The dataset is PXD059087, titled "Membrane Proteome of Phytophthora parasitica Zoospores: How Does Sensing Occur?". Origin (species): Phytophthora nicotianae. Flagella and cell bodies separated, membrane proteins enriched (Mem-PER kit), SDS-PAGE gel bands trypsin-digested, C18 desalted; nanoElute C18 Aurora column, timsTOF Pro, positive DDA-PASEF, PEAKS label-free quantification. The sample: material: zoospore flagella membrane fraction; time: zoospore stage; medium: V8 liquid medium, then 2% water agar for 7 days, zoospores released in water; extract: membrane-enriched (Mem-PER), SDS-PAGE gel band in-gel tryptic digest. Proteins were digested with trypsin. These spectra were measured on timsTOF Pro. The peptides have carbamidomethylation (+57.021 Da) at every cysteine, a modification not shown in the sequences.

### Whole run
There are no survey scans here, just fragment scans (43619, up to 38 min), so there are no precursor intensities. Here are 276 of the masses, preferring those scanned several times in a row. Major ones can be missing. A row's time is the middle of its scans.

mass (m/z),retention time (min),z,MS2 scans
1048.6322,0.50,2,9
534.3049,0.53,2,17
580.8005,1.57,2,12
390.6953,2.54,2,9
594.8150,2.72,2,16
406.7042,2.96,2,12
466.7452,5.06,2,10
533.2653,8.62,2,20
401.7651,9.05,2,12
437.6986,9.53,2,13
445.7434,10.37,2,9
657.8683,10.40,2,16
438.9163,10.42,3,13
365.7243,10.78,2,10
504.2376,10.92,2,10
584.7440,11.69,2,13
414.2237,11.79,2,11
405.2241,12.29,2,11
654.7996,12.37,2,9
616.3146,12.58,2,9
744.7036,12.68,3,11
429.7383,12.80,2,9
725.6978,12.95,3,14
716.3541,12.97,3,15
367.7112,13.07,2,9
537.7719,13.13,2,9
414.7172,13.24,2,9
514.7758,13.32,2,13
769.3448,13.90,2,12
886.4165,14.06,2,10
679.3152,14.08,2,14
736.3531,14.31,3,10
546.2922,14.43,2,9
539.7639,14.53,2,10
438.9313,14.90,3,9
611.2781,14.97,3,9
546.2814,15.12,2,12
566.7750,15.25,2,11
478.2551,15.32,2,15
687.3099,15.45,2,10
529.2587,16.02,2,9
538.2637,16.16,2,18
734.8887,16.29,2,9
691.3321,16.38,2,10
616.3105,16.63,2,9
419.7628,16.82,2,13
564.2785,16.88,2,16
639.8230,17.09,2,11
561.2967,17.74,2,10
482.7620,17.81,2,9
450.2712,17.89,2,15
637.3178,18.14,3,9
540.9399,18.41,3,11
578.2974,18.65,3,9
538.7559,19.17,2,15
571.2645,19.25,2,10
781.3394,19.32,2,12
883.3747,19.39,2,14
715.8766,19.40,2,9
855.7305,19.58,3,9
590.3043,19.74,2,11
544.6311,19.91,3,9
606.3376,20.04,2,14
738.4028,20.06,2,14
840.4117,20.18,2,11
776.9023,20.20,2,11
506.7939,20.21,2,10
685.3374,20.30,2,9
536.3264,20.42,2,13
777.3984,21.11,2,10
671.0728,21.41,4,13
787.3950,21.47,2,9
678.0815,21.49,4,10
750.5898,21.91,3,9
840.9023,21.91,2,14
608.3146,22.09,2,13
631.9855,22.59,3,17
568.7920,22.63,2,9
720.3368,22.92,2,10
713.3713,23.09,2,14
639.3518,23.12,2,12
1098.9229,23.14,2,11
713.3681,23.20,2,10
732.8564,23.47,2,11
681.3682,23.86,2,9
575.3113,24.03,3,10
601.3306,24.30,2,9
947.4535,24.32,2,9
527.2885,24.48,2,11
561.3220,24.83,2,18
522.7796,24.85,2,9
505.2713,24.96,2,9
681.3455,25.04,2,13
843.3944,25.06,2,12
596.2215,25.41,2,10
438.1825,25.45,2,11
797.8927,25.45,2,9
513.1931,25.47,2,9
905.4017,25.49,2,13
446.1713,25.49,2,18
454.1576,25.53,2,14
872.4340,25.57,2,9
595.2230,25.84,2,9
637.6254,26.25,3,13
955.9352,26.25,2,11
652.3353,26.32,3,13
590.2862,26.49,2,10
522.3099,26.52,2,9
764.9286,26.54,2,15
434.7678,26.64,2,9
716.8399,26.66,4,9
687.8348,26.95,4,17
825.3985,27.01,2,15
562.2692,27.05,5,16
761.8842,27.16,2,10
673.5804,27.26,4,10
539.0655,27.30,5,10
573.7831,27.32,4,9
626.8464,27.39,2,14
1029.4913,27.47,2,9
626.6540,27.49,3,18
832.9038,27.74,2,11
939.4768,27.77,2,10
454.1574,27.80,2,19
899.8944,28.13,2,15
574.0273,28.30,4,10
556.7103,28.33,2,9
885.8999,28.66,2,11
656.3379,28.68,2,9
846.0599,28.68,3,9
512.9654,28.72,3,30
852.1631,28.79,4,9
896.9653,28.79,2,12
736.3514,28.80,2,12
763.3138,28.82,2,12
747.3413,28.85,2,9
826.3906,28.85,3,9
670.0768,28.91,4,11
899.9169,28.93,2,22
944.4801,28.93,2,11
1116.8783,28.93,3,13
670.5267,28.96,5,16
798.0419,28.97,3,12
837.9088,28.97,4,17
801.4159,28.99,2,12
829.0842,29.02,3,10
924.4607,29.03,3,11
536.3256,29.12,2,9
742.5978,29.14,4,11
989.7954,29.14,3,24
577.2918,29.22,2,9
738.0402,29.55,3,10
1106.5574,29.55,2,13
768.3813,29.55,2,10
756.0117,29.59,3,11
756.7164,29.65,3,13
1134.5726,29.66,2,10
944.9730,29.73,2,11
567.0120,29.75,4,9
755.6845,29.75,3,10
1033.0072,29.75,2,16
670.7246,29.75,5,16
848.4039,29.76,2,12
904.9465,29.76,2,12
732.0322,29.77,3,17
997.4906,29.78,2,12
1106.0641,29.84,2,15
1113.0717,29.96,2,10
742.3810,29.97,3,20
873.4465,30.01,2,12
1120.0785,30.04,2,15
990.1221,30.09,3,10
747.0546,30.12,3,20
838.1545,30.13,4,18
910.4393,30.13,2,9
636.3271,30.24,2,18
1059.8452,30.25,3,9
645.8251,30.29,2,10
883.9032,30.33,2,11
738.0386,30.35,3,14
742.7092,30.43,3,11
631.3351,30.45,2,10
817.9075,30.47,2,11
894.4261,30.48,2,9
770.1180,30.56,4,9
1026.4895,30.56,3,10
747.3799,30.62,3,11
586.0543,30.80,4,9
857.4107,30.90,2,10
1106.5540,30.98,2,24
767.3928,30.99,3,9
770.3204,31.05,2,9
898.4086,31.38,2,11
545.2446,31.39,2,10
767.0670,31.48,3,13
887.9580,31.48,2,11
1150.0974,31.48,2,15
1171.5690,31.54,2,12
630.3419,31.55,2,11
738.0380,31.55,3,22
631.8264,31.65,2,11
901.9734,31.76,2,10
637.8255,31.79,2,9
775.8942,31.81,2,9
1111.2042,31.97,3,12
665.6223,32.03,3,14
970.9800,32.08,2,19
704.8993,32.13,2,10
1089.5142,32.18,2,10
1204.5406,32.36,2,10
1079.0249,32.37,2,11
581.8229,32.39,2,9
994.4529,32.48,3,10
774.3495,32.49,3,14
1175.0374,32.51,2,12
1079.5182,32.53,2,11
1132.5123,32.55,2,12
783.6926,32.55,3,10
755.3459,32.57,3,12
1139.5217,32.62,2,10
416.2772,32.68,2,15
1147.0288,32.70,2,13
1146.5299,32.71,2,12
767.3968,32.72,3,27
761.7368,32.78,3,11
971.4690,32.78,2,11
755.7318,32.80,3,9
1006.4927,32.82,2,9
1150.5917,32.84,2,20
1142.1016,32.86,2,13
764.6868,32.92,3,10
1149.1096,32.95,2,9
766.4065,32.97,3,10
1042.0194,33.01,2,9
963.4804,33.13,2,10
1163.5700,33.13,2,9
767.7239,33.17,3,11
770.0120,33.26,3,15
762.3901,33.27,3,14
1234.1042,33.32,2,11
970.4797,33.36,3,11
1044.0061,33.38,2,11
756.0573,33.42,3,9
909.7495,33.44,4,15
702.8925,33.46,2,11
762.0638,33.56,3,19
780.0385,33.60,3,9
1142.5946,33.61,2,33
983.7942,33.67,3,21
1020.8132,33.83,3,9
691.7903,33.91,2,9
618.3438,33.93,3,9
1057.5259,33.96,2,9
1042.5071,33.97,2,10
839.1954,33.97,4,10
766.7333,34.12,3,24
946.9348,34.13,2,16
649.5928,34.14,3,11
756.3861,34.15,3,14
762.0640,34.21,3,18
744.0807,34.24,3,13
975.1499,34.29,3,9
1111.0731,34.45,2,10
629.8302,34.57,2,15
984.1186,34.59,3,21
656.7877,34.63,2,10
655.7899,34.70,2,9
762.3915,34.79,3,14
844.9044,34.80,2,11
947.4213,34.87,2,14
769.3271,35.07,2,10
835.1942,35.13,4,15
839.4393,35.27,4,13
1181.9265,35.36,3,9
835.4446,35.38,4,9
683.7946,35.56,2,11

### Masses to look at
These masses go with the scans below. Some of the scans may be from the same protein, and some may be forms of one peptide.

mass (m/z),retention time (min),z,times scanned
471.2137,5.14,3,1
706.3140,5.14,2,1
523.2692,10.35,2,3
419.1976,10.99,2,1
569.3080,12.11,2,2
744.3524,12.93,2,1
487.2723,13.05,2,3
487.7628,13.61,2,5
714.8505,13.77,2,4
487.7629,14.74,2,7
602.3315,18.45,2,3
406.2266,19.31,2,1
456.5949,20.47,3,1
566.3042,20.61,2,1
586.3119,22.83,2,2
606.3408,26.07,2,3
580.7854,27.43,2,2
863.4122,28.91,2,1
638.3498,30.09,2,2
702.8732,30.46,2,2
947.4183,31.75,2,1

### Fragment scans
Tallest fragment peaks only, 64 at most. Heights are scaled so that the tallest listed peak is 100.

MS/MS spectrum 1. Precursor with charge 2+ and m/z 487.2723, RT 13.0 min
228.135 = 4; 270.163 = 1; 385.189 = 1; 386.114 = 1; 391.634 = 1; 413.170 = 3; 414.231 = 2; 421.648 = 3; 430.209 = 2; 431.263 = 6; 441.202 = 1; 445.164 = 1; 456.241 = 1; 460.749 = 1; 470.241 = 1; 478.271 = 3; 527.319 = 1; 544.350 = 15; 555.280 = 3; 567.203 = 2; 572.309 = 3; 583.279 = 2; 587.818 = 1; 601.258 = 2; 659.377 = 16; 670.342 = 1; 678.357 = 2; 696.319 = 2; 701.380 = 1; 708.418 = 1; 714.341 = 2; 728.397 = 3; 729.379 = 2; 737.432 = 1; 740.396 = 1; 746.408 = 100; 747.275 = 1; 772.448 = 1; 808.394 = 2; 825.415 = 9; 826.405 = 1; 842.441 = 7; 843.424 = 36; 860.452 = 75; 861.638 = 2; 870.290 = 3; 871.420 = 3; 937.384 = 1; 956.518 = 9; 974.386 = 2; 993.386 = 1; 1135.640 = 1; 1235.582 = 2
First choice: LNSDINGIK
Assignment confidence: 99%
Marked peaks: 746.408 y7 | 860.452 y8 | 843.424 y8-NH3 | 659.377 y6 | 544.350 y5 | 842.441 y8-H2O | 431.263 y4 | 228.135 b2 | 413.170 b4-NH3 | 728.397 y7-H2O | 478.271 p-H2O(2+) | 714.341 b7 | 414.231 y4-NH3 | 729.379 y7-NH3 | 527.319 y5-NH3

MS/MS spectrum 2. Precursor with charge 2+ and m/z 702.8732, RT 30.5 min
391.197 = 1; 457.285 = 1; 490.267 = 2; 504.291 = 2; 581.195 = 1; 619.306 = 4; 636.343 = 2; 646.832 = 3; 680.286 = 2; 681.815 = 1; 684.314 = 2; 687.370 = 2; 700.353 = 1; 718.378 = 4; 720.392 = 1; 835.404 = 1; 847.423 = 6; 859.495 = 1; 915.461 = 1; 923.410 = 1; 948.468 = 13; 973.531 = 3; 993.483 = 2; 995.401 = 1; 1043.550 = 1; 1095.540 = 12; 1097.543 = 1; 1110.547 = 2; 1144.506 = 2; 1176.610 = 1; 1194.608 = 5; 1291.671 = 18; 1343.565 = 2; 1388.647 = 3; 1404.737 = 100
First choice: LPVFTEVEVSRE
Assignment confidence: 99%
Marked peaks: 1291.671 y11 | 948.468 y8 | 1095.540 y9 | 847.423 y7 | 1194.608 y10 | 718.378 y6 | 619.306 y5 | 490.267 y4 | 687.370 b6 | 457.285 b4 | 391.197 y3

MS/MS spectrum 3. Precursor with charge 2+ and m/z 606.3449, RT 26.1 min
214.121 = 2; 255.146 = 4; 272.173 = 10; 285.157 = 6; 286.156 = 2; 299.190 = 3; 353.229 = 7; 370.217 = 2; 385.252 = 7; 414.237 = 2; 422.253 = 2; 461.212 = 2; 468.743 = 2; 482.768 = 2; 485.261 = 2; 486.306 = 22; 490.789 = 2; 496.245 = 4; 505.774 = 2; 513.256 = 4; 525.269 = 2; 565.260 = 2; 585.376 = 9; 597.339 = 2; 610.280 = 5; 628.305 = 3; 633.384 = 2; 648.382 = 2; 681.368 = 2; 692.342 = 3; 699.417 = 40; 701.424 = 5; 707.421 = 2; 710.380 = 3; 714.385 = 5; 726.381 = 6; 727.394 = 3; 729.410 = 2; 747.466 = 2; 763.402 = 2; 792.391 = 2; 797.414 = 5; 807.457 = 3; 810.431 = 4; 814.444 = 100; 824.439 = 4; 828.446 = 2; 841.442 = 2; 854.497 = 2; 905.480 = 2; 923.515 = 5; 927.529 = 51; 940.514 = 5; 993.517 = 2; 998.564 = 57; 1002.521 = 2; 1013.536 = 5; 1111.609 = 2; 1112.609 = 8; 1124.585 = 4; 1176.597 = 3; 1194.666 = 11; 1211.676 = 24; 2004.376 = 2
First choice: VNALDNVTIPR
Assignment confidence: 99%
Marked peaks: 814.444 y7 | 998.564 y9 | 927.529 y8 | 699.417 y6 | 1211.676 p | 486.306 y4 | 272.173 y2 | 585.376 y5 | 1112.609 y10 | 726.381 b7 | 285.157 b3 | 940.514 b9 | 797.414 y7-NH3 | 610.280 b6-NH3 | 255.146 y2-NH3 | 496.245 b5-NH3 | 214.121 b2 | 597.339 p-H2O(2+)

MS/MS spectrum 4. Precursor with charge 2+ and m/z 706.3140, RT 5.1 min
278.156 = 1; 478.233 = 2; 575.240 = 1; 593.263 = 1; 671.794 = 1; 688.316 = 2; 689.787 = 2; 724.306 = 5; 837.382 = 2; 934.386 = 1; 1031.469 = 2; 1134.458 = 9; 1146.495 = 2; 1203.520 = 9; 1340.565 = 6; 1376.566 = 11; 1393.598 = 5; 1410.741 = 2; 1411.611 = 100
First choice: AHGN[+0.9840]GHIMDAEMK
Assignment confidence: 99%
Marked peaks: 1411.611 p | 1203.520 y11 | 1134.458 b11 | 1340.565 y12 | 724.306 y6 | 478.233 y4 | 1031.469 y9 | 688.316 b7 | 837.382 y7 | 1146.495 y10 | 934.386 b9 | 593.263 y5 | 278.156 y2 | 575.240 b6

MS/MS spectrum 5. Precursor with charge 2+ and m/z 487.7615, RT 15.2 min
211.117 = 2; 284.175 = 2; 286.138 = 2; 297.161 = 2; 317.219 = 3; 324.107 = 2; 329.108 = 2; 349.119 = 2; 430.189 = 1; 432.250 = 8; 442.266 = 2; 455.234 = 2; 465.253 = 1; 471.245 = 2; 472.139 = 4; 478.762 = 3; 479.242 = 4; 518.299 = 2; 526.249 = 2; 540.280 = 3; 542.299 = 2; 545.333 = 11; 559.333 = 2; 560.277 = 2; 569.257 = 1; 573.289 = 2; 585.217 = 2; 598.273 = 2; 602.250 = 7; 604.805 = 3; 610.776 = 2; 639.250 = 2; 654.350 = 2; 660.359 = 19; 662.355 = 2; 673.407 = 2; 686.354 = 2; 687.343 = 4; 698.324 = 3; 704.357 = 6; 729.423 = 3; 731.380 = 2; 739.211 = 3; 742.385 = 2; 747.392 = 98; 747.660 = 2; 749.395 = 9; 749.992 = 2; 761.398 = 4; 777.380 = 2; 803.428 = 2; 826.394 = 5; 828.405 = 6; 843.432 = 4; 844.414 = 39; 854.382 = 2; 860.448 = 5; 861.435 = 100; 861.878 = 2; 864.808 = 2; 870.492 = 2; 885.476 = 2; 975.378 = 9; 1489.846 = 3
Relative to scan 1, the neutral mass is about 0.98 Da heavier. Moved by the same mass: that scan's y4 to 432.250, y5 to 545.333, y6 to 660.359, y7 to 747.392, y8 to 861.435.
First choice: LNSDIN[+0.9840]GIK
Assignment confidence: 99%
Marked peaks: 861.435 y8 | 747.392 y7 | 844.414 y8-NH3 | 660.359 y6 | 545.333 y5 | 432.250 y4 | 828.405 b8 | 479.242 p-NH3(2+) | 843.432 y8-H2O | 317.219 y3 | 478.762 p-H2O(2+) | 297.161 b3-H2O | 526.249 b5-NH3 | 430.189 b4

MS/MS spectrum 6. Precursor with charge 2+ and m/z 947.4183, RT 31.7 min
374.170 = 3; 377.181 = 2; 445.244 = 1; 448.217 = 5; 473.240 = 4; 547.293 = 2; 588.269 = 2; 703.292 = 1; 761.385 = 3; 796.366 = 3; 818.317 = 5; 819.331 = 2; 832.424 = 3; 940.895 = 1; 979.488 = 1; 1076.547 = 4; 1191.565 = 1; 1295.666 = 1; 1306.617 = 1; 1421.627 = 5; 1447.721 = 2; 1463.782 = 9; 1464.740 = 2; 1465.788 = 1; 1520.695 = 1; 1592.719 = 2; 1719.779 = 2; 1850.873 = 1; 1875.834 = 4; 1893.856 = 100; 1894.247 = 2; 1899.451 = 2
First choice: SSGAAVDDDPFADVVASDR
Assignment confidence: 90%
Marked peaks: 1893.856 p | 818.317 b9 | 1421.627 y13 | 448.217 y4 | 1076.547 y10 | 473.240 b6 | 761.385 y7 | 796.366 y15(2+) | 832.424 y8 | 374.170 b5 | 588.269 b7 | 377.181 y3 | 547.293 y5 | 1719.779 y17 | 1520.695 y14 | 445.244 a6 | 979.488 y9 | 703.292 b8 | 1191.565 y11 | 1306.617 y12

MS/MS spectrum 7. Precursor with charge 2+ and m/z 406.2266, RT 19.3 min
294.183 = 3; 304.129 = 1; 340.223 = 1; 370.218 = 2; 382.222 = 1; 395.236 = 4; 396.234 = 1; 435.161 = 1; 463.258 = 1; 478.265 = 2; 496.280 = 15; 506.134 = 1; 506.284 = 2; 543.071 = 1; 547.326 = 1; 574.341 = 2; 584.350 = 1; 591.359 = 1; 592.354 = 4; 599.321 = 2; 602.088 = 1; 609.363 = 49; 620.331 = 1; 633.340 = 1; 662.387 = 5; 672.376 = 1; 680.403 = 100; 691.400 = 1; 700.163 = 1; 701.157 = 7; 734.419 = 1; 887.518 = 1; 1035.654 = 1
First choice: MALTTFK
Assignment confidence: 99%
Marked peaks: 680.403 y6 | 609.363 y5 | 496.280 y4 | 662.387 y6-H2O | 395.236 y3 | 294.183 y2 | 478.265 y4-H2O | 463.258 int LTTF | 591.359 y5-H2O

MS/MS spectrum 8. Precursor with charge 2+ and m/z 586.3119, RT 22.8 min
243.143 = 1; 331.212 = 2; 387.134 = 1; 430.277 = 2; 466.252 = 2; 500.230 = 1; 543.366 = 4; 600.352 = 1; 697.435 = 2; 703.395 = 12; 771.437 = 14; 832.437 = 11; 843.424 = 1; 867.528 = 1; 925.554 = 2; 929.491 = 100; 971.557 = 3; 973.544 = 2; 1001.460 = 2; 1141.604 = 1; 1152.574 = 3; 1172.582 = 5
First choice: IEPECIVVGR
Assignment confidence: 99%
Marked peaks: 929.491 y8 | 703.395 y6 | 832.437 y7 | 543.366 y5 | 430.277 y4 | 331.212 y3 | 387.134 int PEC

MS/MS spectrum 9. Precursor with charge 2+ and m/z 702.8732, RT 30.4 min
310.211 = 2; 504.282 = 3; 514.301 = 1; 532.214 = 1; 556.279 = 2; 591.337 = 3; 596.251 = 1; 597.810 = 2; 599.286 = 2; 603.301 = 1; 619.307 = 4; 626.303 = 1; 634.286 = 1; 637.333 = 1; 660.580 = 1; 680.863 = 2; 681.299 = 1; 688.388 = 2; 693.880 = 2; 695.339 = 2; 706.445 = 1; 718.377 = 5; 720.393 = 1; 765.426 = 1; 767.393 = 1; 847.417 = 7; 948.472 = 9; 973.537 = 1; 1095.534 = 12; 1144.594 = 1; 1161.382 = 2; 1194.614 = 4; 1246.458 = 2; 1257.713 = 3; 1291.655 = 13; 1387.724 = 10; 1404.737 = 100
Same precursor as scan 2 and at about the same time. Recurring here: scan 2's y5, y6, y7, y8, y9, y10 and y11.
First choice: LPVFTEVEVSRE
Assignment confidence: 99%
Marked peaks: 1404.737 p | 1291.655 y11 | 1095.534 y9 | 948.472 y8 | 847.417 y7 | 718.377 y6 | 1194.614 y10 | 619.307 y5 | 310.211 b3 | 693.880 p-H2O(2+) | 597.810 y10(2+) | 637.333 y11-H2O(2+)

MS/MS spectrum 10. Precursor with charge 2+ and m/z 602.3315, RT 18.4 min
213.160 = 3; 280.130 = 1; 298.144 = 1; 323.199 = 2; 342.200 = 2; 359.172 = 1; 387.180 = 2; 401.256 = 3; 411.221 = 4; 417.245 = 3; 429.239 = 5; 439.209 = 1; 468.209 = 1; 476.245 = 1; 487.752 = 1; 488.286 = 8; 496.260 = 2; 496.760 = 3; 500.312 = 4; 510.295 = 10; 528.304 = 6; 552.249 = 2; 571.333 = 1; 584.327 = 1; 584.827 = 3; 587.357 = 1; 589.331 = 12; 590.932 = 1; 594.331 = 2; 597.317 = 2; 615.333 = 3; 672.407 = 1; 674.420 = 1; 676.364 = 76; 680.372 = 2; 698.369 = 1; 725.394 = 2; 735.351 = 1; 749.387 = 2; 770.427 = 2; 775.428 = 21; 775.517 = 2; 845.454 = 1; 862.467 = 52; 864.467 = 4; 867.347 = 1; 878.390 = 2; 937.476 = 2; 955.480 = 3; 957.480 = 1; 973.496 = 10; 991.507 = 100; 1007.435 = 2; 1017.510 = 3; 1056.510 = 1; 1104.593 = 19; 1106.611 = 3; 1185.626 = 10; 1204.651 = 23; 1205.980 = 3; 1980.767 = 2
First choice: VIESVSTAEIR
Assignment confidence: 99%
Marked peaks: 991.507 y9 | 676.364 y6 | 862.467 y8 | 775.428 y7 | 1104.593 y10 | 589.331 y5 | 973.496 y9-H2O | 510.295 b5-H2O | 488.286 y4 | 528.304 b5 | 429.239 b4 | 411.221 b4-H2O | 500.312 a5 | 615.333 b6 | 417.245 y3 | 213.160 b2 | 597.317 b6-H2O | 342.200 b3 | 496.260 y9(2+) | 698.369 b7-H2O | 487.752 y9-NH3(2+)

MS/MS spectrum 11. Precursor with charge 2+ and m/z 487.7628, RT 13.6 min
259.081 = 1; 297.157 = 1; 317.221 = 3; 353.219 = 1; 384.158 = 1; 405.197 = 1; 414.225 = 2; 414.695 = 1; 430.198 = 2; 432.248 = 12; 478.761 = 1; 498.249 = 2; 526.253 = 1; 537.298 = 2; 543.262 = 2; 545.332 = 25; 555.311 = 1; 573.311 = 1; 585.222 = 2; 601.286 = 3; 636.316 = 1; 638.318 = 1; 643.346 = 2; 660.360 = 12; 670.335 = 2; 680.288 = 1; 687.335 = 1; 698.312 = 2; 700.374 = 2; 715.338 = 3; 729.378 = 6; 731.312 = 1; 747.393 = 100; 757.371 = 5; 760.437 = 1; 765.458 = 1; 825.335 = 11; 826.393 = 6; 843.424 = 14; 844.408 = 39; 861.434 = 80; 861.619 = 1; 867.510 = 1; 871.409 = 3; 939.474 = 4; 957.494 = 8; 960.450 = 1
Same precursor as scan 5, but 2 min earlier. Shared peaks include scan 5's b4, y3, y4, y5, y6, y7 and y8.
First choice: LNSDIN[+0.9840]GIK
Assignment confidence: 99%
Marked peaks: 747.393 y7 | 861.434 y8 | 844.408 y8-NH3 | 545.332 y5 | 843.424 y8-H2O | 432.248 y4 | 660.360 y6 | 729.378 y7-H2O | 317.221 y3 | 715.338 b7 | 430.198 b4 | 698.312 b7-NH3 | 526.253 b5-NH3 | 687.335 a7 | 478.761 p-H2O(2+) | 297.157 b3-H2O

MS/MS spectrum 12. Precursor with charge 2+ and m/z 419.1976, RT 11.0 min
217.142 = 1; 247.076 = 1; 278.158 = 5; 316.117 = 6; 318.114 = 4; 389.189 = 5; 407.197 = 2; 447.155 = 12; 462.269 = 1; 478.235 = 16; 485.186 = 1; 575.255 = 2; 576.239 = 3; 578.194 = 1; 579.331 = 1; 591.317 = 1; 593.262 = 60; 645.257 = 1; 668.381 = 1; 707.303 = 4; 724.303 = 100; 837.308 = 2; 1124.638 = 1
Against scan 4, this peptide measures about 574.23 Da lighter. The peaks in common include that scan's y2, y4, y5 and y6.
First choice: IMDAEMK
Assignment confidence: 99%
Marked peaks: 724.303 y6 | 593.262 y5 | 478.235 y4 | 447.155 int MDAE | 316.117 int DAE | 389.189 y3-H2O | 278.158 y2 | 318.114 int MDA | 576.239 y5-NH3 | 575.255 y5-H2O | 407.197 y3 | 247.076 int MD

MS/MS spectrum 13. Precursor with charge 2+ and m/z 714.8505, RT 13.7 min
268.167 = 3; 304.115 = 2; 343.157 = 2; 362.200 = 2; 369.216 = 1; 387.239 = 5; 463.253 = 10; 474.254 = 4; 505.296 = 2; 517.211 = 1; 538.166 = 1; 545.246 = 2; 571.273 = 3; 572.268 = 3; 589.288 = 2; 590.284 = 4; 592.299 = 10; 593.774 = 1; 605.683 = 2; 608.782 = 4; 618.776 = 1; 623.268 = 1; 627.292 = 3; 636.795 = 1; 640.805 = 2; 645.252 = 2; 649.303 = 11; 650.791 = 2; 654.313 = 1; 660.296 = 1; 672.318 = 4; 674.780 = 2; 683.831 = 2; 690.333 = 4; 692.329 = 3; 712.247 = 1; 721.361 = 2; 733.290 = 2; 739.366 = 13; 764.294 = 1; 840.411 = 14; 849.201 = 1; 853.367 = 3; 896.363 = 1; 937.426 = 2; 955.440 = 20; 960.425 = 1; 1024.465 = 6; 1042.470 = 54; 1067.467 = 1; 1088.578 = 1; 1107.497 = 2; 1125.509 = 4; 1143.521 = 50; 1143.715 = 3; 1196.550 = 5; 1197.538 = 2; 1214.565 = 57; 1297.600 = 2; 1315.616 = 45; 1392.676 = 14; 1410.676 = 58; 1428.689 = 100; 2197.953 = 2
First choice: ITATSDTFETNTK
Assignment confidence: 99%
Marked peaks: 1428.689 p | 1214.565 y11 | 1042.470 y9 | 1143.521 y10 | 1315.616 y12 | 955.440 y8 | 840.411 y7 | 739.366 y6 | 649.303 y12-H2O(2+) | 592.299 y5 | 463.253 y4 | 1024.465 y9-H2O | 1196.550 y11-H2O | 672.318 b7-H2O | 690.333 b7 | 1125.509 y10-H2O | 474.254 b5 | 268.167 b3-H2O | 572.268 y10(2+) | 571.273 b6-H2O | 1297.600 y12-H2O | 589.288 b6 | 304.115 int TSD | 721.361 y6-H2O | 1197.538 y11-NH3 | 362.200 y3 | 937.426 y8-H2O | 369.216 b4-H2O

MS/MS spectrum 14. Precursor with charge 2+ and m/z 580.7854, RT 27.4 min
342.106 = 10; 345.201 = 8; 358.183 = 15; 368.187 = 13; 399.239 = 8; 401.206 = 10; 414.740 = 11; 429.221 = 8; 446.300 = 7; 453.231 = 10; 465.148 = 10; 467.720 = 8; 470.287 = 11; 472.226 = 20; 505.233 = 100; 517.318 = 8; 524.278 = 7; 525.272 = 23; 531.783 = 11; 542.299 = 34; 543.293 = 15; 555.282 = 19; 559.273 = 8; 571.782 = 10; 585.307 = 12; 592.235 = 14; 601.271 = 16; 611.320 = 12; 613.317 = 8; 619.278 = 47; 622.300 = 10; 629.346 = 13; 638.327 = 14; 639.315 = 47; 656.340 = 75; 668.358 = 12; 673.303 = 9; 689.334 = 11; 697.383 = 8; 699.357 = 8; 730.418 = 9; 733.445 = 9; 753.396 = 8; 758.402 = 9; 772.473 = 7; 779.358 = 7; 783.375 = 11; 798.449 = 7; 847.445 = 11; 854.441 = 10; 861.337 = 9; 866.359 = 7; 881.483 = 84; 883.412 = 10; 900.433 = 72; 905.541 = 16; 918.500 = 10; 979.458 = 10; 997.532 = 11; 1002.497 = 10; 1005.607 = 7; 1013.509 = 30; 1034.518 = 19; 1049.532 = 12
First choice: no reliable match

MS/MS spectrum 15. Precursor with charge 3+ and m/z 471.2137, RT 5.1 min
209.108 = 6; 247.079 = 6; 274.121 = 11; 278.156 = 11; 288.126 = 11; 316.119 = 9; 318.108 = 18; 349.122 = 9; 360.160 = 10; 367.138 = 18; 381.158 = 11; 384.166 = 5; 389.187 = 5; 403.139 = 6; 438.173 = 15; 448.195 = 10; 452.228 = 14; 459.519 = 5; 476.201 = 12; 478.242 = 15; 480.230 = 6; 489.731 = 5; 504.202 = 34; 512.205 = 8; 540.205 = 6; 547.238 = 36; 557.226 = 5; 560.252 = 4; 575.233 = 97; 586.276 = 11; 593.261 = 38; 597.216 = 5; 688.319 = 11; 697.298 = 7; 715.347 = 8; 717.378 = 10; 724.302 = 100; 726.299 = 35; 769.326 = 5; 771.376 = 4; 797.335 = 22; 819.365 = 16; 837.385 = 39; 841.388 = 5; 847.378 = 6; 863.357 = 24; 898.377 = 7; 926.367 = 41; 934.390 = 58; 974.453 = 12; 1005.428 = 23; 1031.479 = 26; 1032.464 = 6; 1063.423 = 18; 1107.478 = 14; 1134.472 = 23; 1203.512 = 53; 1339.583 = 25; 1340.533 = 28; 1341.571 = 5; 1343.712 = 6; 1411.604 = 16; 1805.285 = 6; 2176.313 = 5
Same neutral mass as scan 4, at another charge and at about the same time. The peaks in common include that scan's b11, y2, y4, y5, y6, y7, y9 and y11.
First choice: AHGN[+0.9840]GHIMDAEMK
Assignment confidence: 95%
Marked peaks: 724.302 y6 | 575.233 b6 | 934.390 b9 | 1203.512 y11 | 837.385 y7 | 593.261 y5 | 547.238 a6 | 1031.479 y9 | 1134.472 b11 | 1005.428 b10 | 367.138 int HGN[+0.9840]G | 819.365 b8 | 438.173 b5 | 478.242 y4 | 974.453 y8 | 688.319 b7 | 288.126 y5-H2O(2+) | 381.158 b4 | 278.156 y2 | 360.160 int IMD | 316.119 int DAE | 209.108 b2 | 389.187 y3-H2O | 557.226 b6-H2O

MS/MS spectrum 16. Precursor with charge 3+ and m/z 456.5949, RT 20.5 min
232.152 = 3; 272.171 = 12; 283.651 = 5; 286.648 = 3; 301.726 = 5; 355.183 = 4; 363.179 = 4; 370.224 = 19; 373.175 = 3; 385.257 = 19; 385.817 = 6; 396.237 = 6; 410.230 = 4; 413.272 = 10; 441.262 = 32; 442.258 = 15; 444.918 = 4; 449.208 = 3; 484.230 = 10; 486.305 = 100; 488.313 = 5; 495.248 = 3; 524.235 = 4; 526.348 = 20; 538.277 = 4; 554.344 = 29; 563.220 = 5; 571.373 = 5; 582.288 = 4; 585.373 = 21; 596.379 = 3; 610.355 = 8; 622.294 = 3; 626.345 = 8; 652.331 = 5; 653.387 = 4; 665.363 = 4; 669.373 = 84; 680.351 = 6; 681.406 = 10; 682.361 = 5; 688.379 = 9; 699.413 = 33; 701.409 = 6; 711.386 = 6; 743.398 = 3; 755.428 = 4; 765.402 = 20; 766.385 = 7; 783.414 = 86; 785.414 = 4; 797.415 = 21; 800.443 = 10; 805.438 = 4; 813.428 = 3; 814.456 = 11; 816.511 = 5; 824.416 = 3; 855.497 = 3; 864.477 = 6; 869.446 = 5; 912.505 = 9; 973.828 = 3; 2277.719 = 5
Compared with scan 3, this peptide measures about 156.09 Da heavier. Shared peaks include that scan's y2, y4, y5, y6 and y7.
First choice: RVNALDNVTIPR
Assignment confidence: 99%
Marked peaks: 486.305 y4 | 783.414 b7 | 669.373 b6 | 699.413 y6 | 441.262 b4 | 554.344 b5 | 797.415 y7-NH3 | 585.373 y5 | 526.348 a5 | 765.402 b7-H2O | 385.257 y3 | 370.224 b3 | 272.171 y2 | 814.456 y7 | 681.406 y6-H2O | 766.385 b7-NH3 | 864.477 b8-H2O | 652.331 b6-NH3

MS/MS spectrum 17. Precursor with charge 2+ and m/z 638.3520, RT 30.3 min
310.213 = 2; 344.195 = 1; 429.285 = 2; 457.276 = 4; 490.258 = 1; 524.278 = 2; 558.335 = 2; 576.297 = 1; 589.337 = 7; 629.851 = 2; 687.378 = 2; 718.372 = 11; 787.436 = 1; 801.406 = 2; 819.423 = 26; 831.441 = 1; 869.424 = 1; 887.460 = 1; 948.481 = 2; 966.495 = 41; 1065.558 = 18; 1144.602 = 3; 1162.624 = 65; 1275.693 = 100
Relative to scan 2, the neutral mass is about 129.04 Da lighter. Recurring here: scan 2's b4 and b6. Moved by the same mass: that scan's y5 to 490.258 (y4 here), y6 to 589.337 (y5 here), y7 to 718.372 (y6 here), y8 to 819.423 (y7 here), y9 to 966.495 (y8 here).
First choice: LPVFTEVEVSR
Assignment confidence: 99%
Marked peaks: 1275.693 p | 1162.624 y10 | 966.495 y8 | 819.423 y7 | 1065.558 y9 | 718.372 y6 | 589.337 y5 | 457.276 b4 | 1144.602 y10-H2O | 948.481 y8-H2O | 310.213 b3 | 687.378 b6 | 429.285 a4 | 801.406 y7-H2O | 558.335 b5 | 524.278 y9-H2O(2+) | 344.195 y3-NH3 | 490.258 y4

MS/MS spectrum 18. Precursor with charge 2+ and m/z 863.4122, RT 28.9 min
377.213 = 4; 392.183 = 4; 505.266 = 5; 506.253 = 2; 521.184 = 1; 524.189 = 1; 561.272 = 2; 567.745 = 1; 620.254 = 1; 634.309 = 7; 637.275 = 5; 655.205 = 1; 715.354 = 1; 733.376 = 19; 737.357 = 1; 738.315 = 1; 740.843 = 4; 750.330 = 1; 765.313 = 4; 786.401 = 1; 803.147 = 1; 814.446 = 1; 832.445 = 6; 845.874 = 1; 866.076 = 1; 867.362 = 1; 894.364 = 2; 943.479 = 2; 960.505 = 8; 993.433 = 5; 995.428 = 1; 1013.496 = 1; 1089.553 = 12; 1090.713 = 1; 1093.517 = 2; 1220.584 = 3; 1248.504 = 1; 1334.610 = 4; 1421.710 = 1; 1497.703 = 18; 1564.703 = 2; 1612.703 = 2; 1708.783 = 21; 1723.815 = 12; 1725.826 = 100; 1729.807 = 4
First choice: IDYNMEQVVEQTEK
Assignment confidence: 99%
Marked peaks: 733.376 y6 | 1497.703 y12 | 1089.553 y9 | 960.505 y8 | 634.309 y5 | 832.445 y7 | 993.433 b8 | 637.275 b5 | 505.266 y4 | 392.183 b3 | 1334.610 y11 | 740.843 y12-NH3(2+) | 1220.584 y10 | 894.364 b7 | 943.479 y8-NH3 | 1612.703 y13 | 715.354 y6-H2O | 814.446 y7-H2O

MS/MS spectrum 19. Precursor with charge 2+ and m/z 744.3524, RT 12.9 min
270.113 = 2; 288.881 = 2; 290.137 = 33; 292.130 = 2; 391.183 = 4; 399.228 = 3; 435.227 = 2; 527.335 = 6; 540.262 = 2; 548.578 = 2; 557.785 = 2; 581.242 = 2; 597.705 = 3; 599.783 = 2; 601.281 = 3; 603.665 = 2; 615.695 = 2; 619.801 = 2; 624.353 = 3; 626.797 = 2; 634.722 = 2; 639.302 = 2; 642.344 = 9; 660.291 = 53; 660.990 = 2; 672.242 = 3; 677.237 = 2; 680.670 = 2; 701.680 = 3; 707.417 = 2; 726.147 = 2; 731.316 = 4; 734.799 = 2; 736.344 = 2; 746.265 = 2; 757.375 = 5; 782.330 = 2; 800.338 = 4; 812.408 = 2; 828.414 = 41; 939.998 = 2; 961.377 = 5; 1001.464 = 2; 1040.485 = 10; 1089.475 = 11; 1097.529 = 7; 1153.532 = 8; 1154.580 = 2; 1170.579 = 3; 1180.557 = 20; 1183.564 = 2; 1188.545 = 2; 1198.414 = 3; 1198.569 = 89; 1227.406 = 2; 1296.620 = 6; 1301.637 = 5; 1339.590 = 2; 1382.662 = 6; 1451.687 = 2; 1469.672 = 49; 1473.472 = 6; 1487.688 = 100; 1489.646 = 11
First choice: GEIVKDDAPDGTPSS
Assignment confidence: 99%
Marked peaks: 1487.688 p | 1198.569 b12 | 660.291 y7 | 828.414 b8 | 290.137 y3 | 1180.557 b12-H2O | 1089.475 y11 | 1040.485 b10 | 642.344 b6 | 1097.529 b11 | 1382.662 b14 | 757.375 b7 | 961.377 y10 | 1301.637 y13 | 391.183 y4 | 731.316 y8 | 399.228 b4 | 639.302 b13-H2O(2+) | 599.783 b12(2+) | 1188.545 y12 | 540.262 b11-H2O(2+)

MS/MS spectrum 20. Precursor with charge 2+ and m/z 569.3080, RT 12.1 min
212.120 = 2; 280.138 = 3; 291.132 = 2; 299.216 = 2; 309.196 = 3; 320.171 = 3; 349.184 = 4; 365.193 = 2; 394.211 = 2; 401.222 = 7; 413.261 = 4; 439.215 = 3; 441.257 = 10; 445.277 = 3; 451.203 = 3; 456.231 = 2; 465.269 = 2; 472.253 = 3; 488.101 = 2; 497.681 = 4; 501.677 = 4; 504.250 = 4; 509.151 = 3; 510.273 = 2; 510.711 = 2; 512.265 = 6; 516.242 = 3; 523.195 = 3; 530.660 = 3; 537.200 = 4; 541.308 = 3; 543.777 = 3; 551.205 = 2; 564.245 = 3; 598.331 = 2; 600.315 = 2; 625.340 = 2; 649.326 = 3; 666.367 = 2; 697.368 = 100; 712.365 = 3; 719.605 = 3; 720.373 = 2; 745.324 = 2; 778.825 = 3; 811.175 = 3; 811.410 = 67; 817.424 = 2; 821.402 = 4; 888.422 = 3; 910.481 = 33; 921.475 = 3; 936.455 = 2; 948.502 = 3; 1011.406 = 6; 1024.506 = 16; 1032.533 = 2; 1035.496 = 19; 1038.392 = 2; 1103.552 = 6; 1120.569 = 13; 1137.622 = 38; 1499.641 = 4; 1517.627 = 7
First choice: INVNPQAPER
Assignment confidence: 99%
Marked peaks: 697.368 y6 | 811.410 y7 | 910.481 y8 | 1024.506 y9 | 441.257 b4 | 401.222 y3 | 504.250 y9-NH3(2+) | 349.184 y6(2+) | 649.326 b6-NH3 | 309.196 b3-H2O | 472.253 y4 | 600.315 y5 | 720.373 b7-NH3 | 666.367 b6 | 394.211 int PQAP | 817.424 b8-NH3

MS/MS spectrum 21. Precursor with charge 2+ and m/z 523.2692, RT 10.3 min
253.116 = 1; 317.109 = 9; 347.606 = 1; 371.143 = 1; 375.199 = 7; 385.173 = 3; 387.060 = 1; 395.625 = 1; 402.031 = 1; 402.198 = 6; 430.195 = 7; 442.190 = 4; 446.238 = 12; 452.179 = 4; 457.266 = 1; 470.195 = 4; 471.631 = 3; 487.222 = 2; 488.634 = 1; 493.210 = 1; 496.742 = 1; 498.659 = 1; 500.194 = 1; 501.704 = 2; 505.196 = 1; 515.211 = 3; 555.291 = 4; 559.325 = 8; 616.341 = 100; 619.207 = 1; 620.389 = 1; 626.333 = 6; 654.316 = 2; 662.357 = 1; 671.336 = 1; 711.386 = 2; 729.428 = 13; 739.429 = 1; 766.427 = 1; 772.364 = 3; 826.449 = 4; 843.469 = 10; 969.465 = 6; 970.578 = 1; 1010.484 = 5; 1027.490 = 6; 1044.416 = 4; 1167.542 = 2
First choice: SDNIGLAGGGGK
Assignment confidence: 99%
Marked peaks: 616.341 y8 | 729.428 y9 | 446.238 y6 | 843.469 y10 | 317.109 b3 | 559.325 y7 | 375.199 y5 | 430.195 b4 | 402.198 a4 | 470.195 b5-NH3 | 826.449 y10-NH3 | 487.222 b5 | 654.316 b7-NH3 | 671.336 b7

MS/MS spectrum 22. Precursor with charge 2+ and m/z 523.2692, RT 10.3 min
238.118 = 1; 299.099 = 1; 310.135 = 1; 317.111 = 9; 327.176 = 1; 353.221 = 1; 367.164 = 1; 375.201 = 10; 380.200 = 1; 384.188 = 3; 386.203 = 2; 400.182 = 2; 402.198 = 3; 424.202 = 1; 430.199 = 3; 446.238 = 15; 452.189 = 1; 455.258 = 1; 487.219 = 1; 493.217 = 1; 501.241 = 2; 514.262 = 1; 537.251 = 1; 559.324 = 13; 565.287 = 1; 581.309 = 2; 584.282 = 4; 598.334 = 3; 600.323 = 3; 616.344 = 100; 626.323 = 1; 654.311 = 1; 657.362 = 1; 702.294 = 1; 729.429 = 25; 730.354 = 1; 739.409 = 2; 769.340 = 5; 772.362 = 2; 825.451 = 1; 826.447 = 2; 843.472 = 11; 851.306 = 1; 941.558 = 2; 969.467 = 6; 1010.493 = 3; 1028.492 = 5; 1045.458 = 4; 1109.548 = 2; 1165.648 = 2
Same precursor as scan 21 and at about the same time. Shared peaks include that scan's b4, b5, y5, y6, y7, y8, y9 and y10.
First choice: SDNIGLAGGGGK
Assignment confidence: 99%
Marked peaks: 616.344 y8 | 729.429 y9 | 446.238 y6 | 559.324 y7 | 843.472 y10 | 375.201 y5 | 317.111 b3 | 430.199 b4 | 402.198 a4 | 400.182 int DNIG | 826.447 y10-NH3 | 654.311 b7-NH3 | 299.099 b3-H2O | 514.262 p-H2O(2+) | 487.219 b5

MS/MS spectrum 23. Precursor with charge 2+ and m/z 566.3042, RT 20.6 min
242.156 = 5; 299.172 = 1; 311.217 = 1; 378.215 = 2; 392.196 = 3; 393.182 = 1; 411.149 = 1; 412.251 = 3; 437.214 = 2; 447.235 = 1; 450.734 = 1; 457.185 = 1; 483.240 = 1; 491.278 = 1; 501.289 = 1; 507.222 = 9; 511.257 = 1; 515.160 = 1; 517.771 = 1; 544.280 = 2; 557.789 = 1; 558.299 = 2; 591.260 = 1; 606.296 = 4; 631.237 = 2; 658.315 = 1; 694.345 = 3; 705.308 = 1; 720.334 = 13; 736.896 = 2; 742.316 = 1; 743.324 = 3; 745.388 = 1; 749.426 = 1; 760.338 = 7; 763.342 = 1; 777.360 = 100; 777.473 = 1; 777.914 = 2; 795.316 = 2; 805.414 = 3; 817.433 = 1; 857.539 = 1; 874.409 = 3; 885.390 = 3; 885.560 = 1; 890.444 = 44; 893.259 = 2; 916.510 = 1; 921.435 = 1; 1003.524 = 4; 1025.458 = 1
First choice: GALIGNVDNMK
Assignment confidence: 90%
Marked peaks: 777.360 y7 | 890.444 y8 | 720.334 y6 | 507.222 y4 | 760.338 y7-NH3 | 606.296 y5 | 1003.524 y9 | 392.196 y3 | 412.251 b5 | 437.214 y8-NH3(2+) | 557.789 p-NH3(2+)

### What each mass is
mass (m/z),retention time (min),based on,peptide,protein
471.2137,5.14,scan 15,AHGN[+0.9840]GHIMDAEMK,Uncharacterized protein (W2MLH1)
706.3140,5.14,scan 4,AHGN[+0.9840]GHIMDAEMK,Uncharacterized protein (W2MLH1)
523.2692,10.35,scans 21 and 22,SDNIGLAGGGGK,"V-type ATPase, D subunit (W2GI62)"
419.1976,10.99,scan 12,IMDAEMK,Uncharacterized protein (W2MLH1)
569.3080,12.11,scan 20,INVNPQAPER,Polymer-forming cytoskeletal protein (W2NW37)
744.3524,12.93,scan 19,GEIVKDDAPDGTPSS,Polymer-forming cytoskeletal protein (W2NW37)
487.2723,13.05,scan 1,LNSDINGIK,Uncharacterized protein (W2MLH1)
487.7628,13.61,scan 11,LNSDIN[+0.9840]GIK,Uncharacterized protein (W2MLH1)
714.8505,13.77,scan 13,ITATSDTFETNTK,Uncharacterized protein (W2MLH1)
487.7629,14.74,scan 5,LNSDIN[+0.9840]GIK,Uncharacterized protein (W2MLH1)
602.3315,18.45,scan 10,VIESVSTAEIR,"V-type ATPase, D subunit (W2GI62)"
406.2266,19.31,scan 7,MALTTFK,"V-type ATPase, D subunit (W2GI62)"
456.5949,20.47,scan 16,RVNALDNVTIPR,"V-type ATPase, D subunit (W2GI62)"
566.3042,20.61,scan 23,GALIGNVDNMK,Polymer-forming cytoskeletal protein (W2NW37)
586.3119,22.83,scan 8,IEPECIVVGR,Polymer-forming cytoskeletal protein (W2NW37)
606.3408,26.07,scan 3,VNALDNVTIPR,"V-type ATPase, D subunit (W2GI62)"
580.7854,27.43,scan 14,unknown,-
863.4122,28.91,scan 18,IDYNMEQVVEQTEK,Syntaxin-41 (W2GU63)
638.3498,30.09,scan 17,LPVFTEVEVSR,"V-type ATPase, D subunit (W2GI62)"
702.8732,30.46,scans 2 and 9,LPVFTEVEVSRE,"V-type ATPase, D subunit (W2GI62)"
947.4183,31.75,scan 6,SSGAAVDDDPFADVVASDR,"V-type ATPase, D subunit (W2GI62)"

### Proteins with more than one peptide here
- Scans 1, 4, 5, 11, 12, 13 and 15: 4 peptides of Uncharacterized protein (L914_16212, W2MLH1). These scans cover residues 746-758, 760-768 and 840-852 of its 854 residues.
- Scans 2, 3, 6, 7, 9, 10, 16, 17, 21 and 22: 8 peptides of V-type ATPase, D subunit (L914_11799, W2GI62). These scans cover residues 11-17, 80-90, 103-114, 116-127, 165-176 and 226-244 of its 260 residues.
- Scans 8, 19, 20 and 23: 4 peptides of Polymer-forming cytoskeletal protein (AM587_10008320, W2NW37). These scans cover residues 118-128, 165-184 and 189-203 of its 203 residues.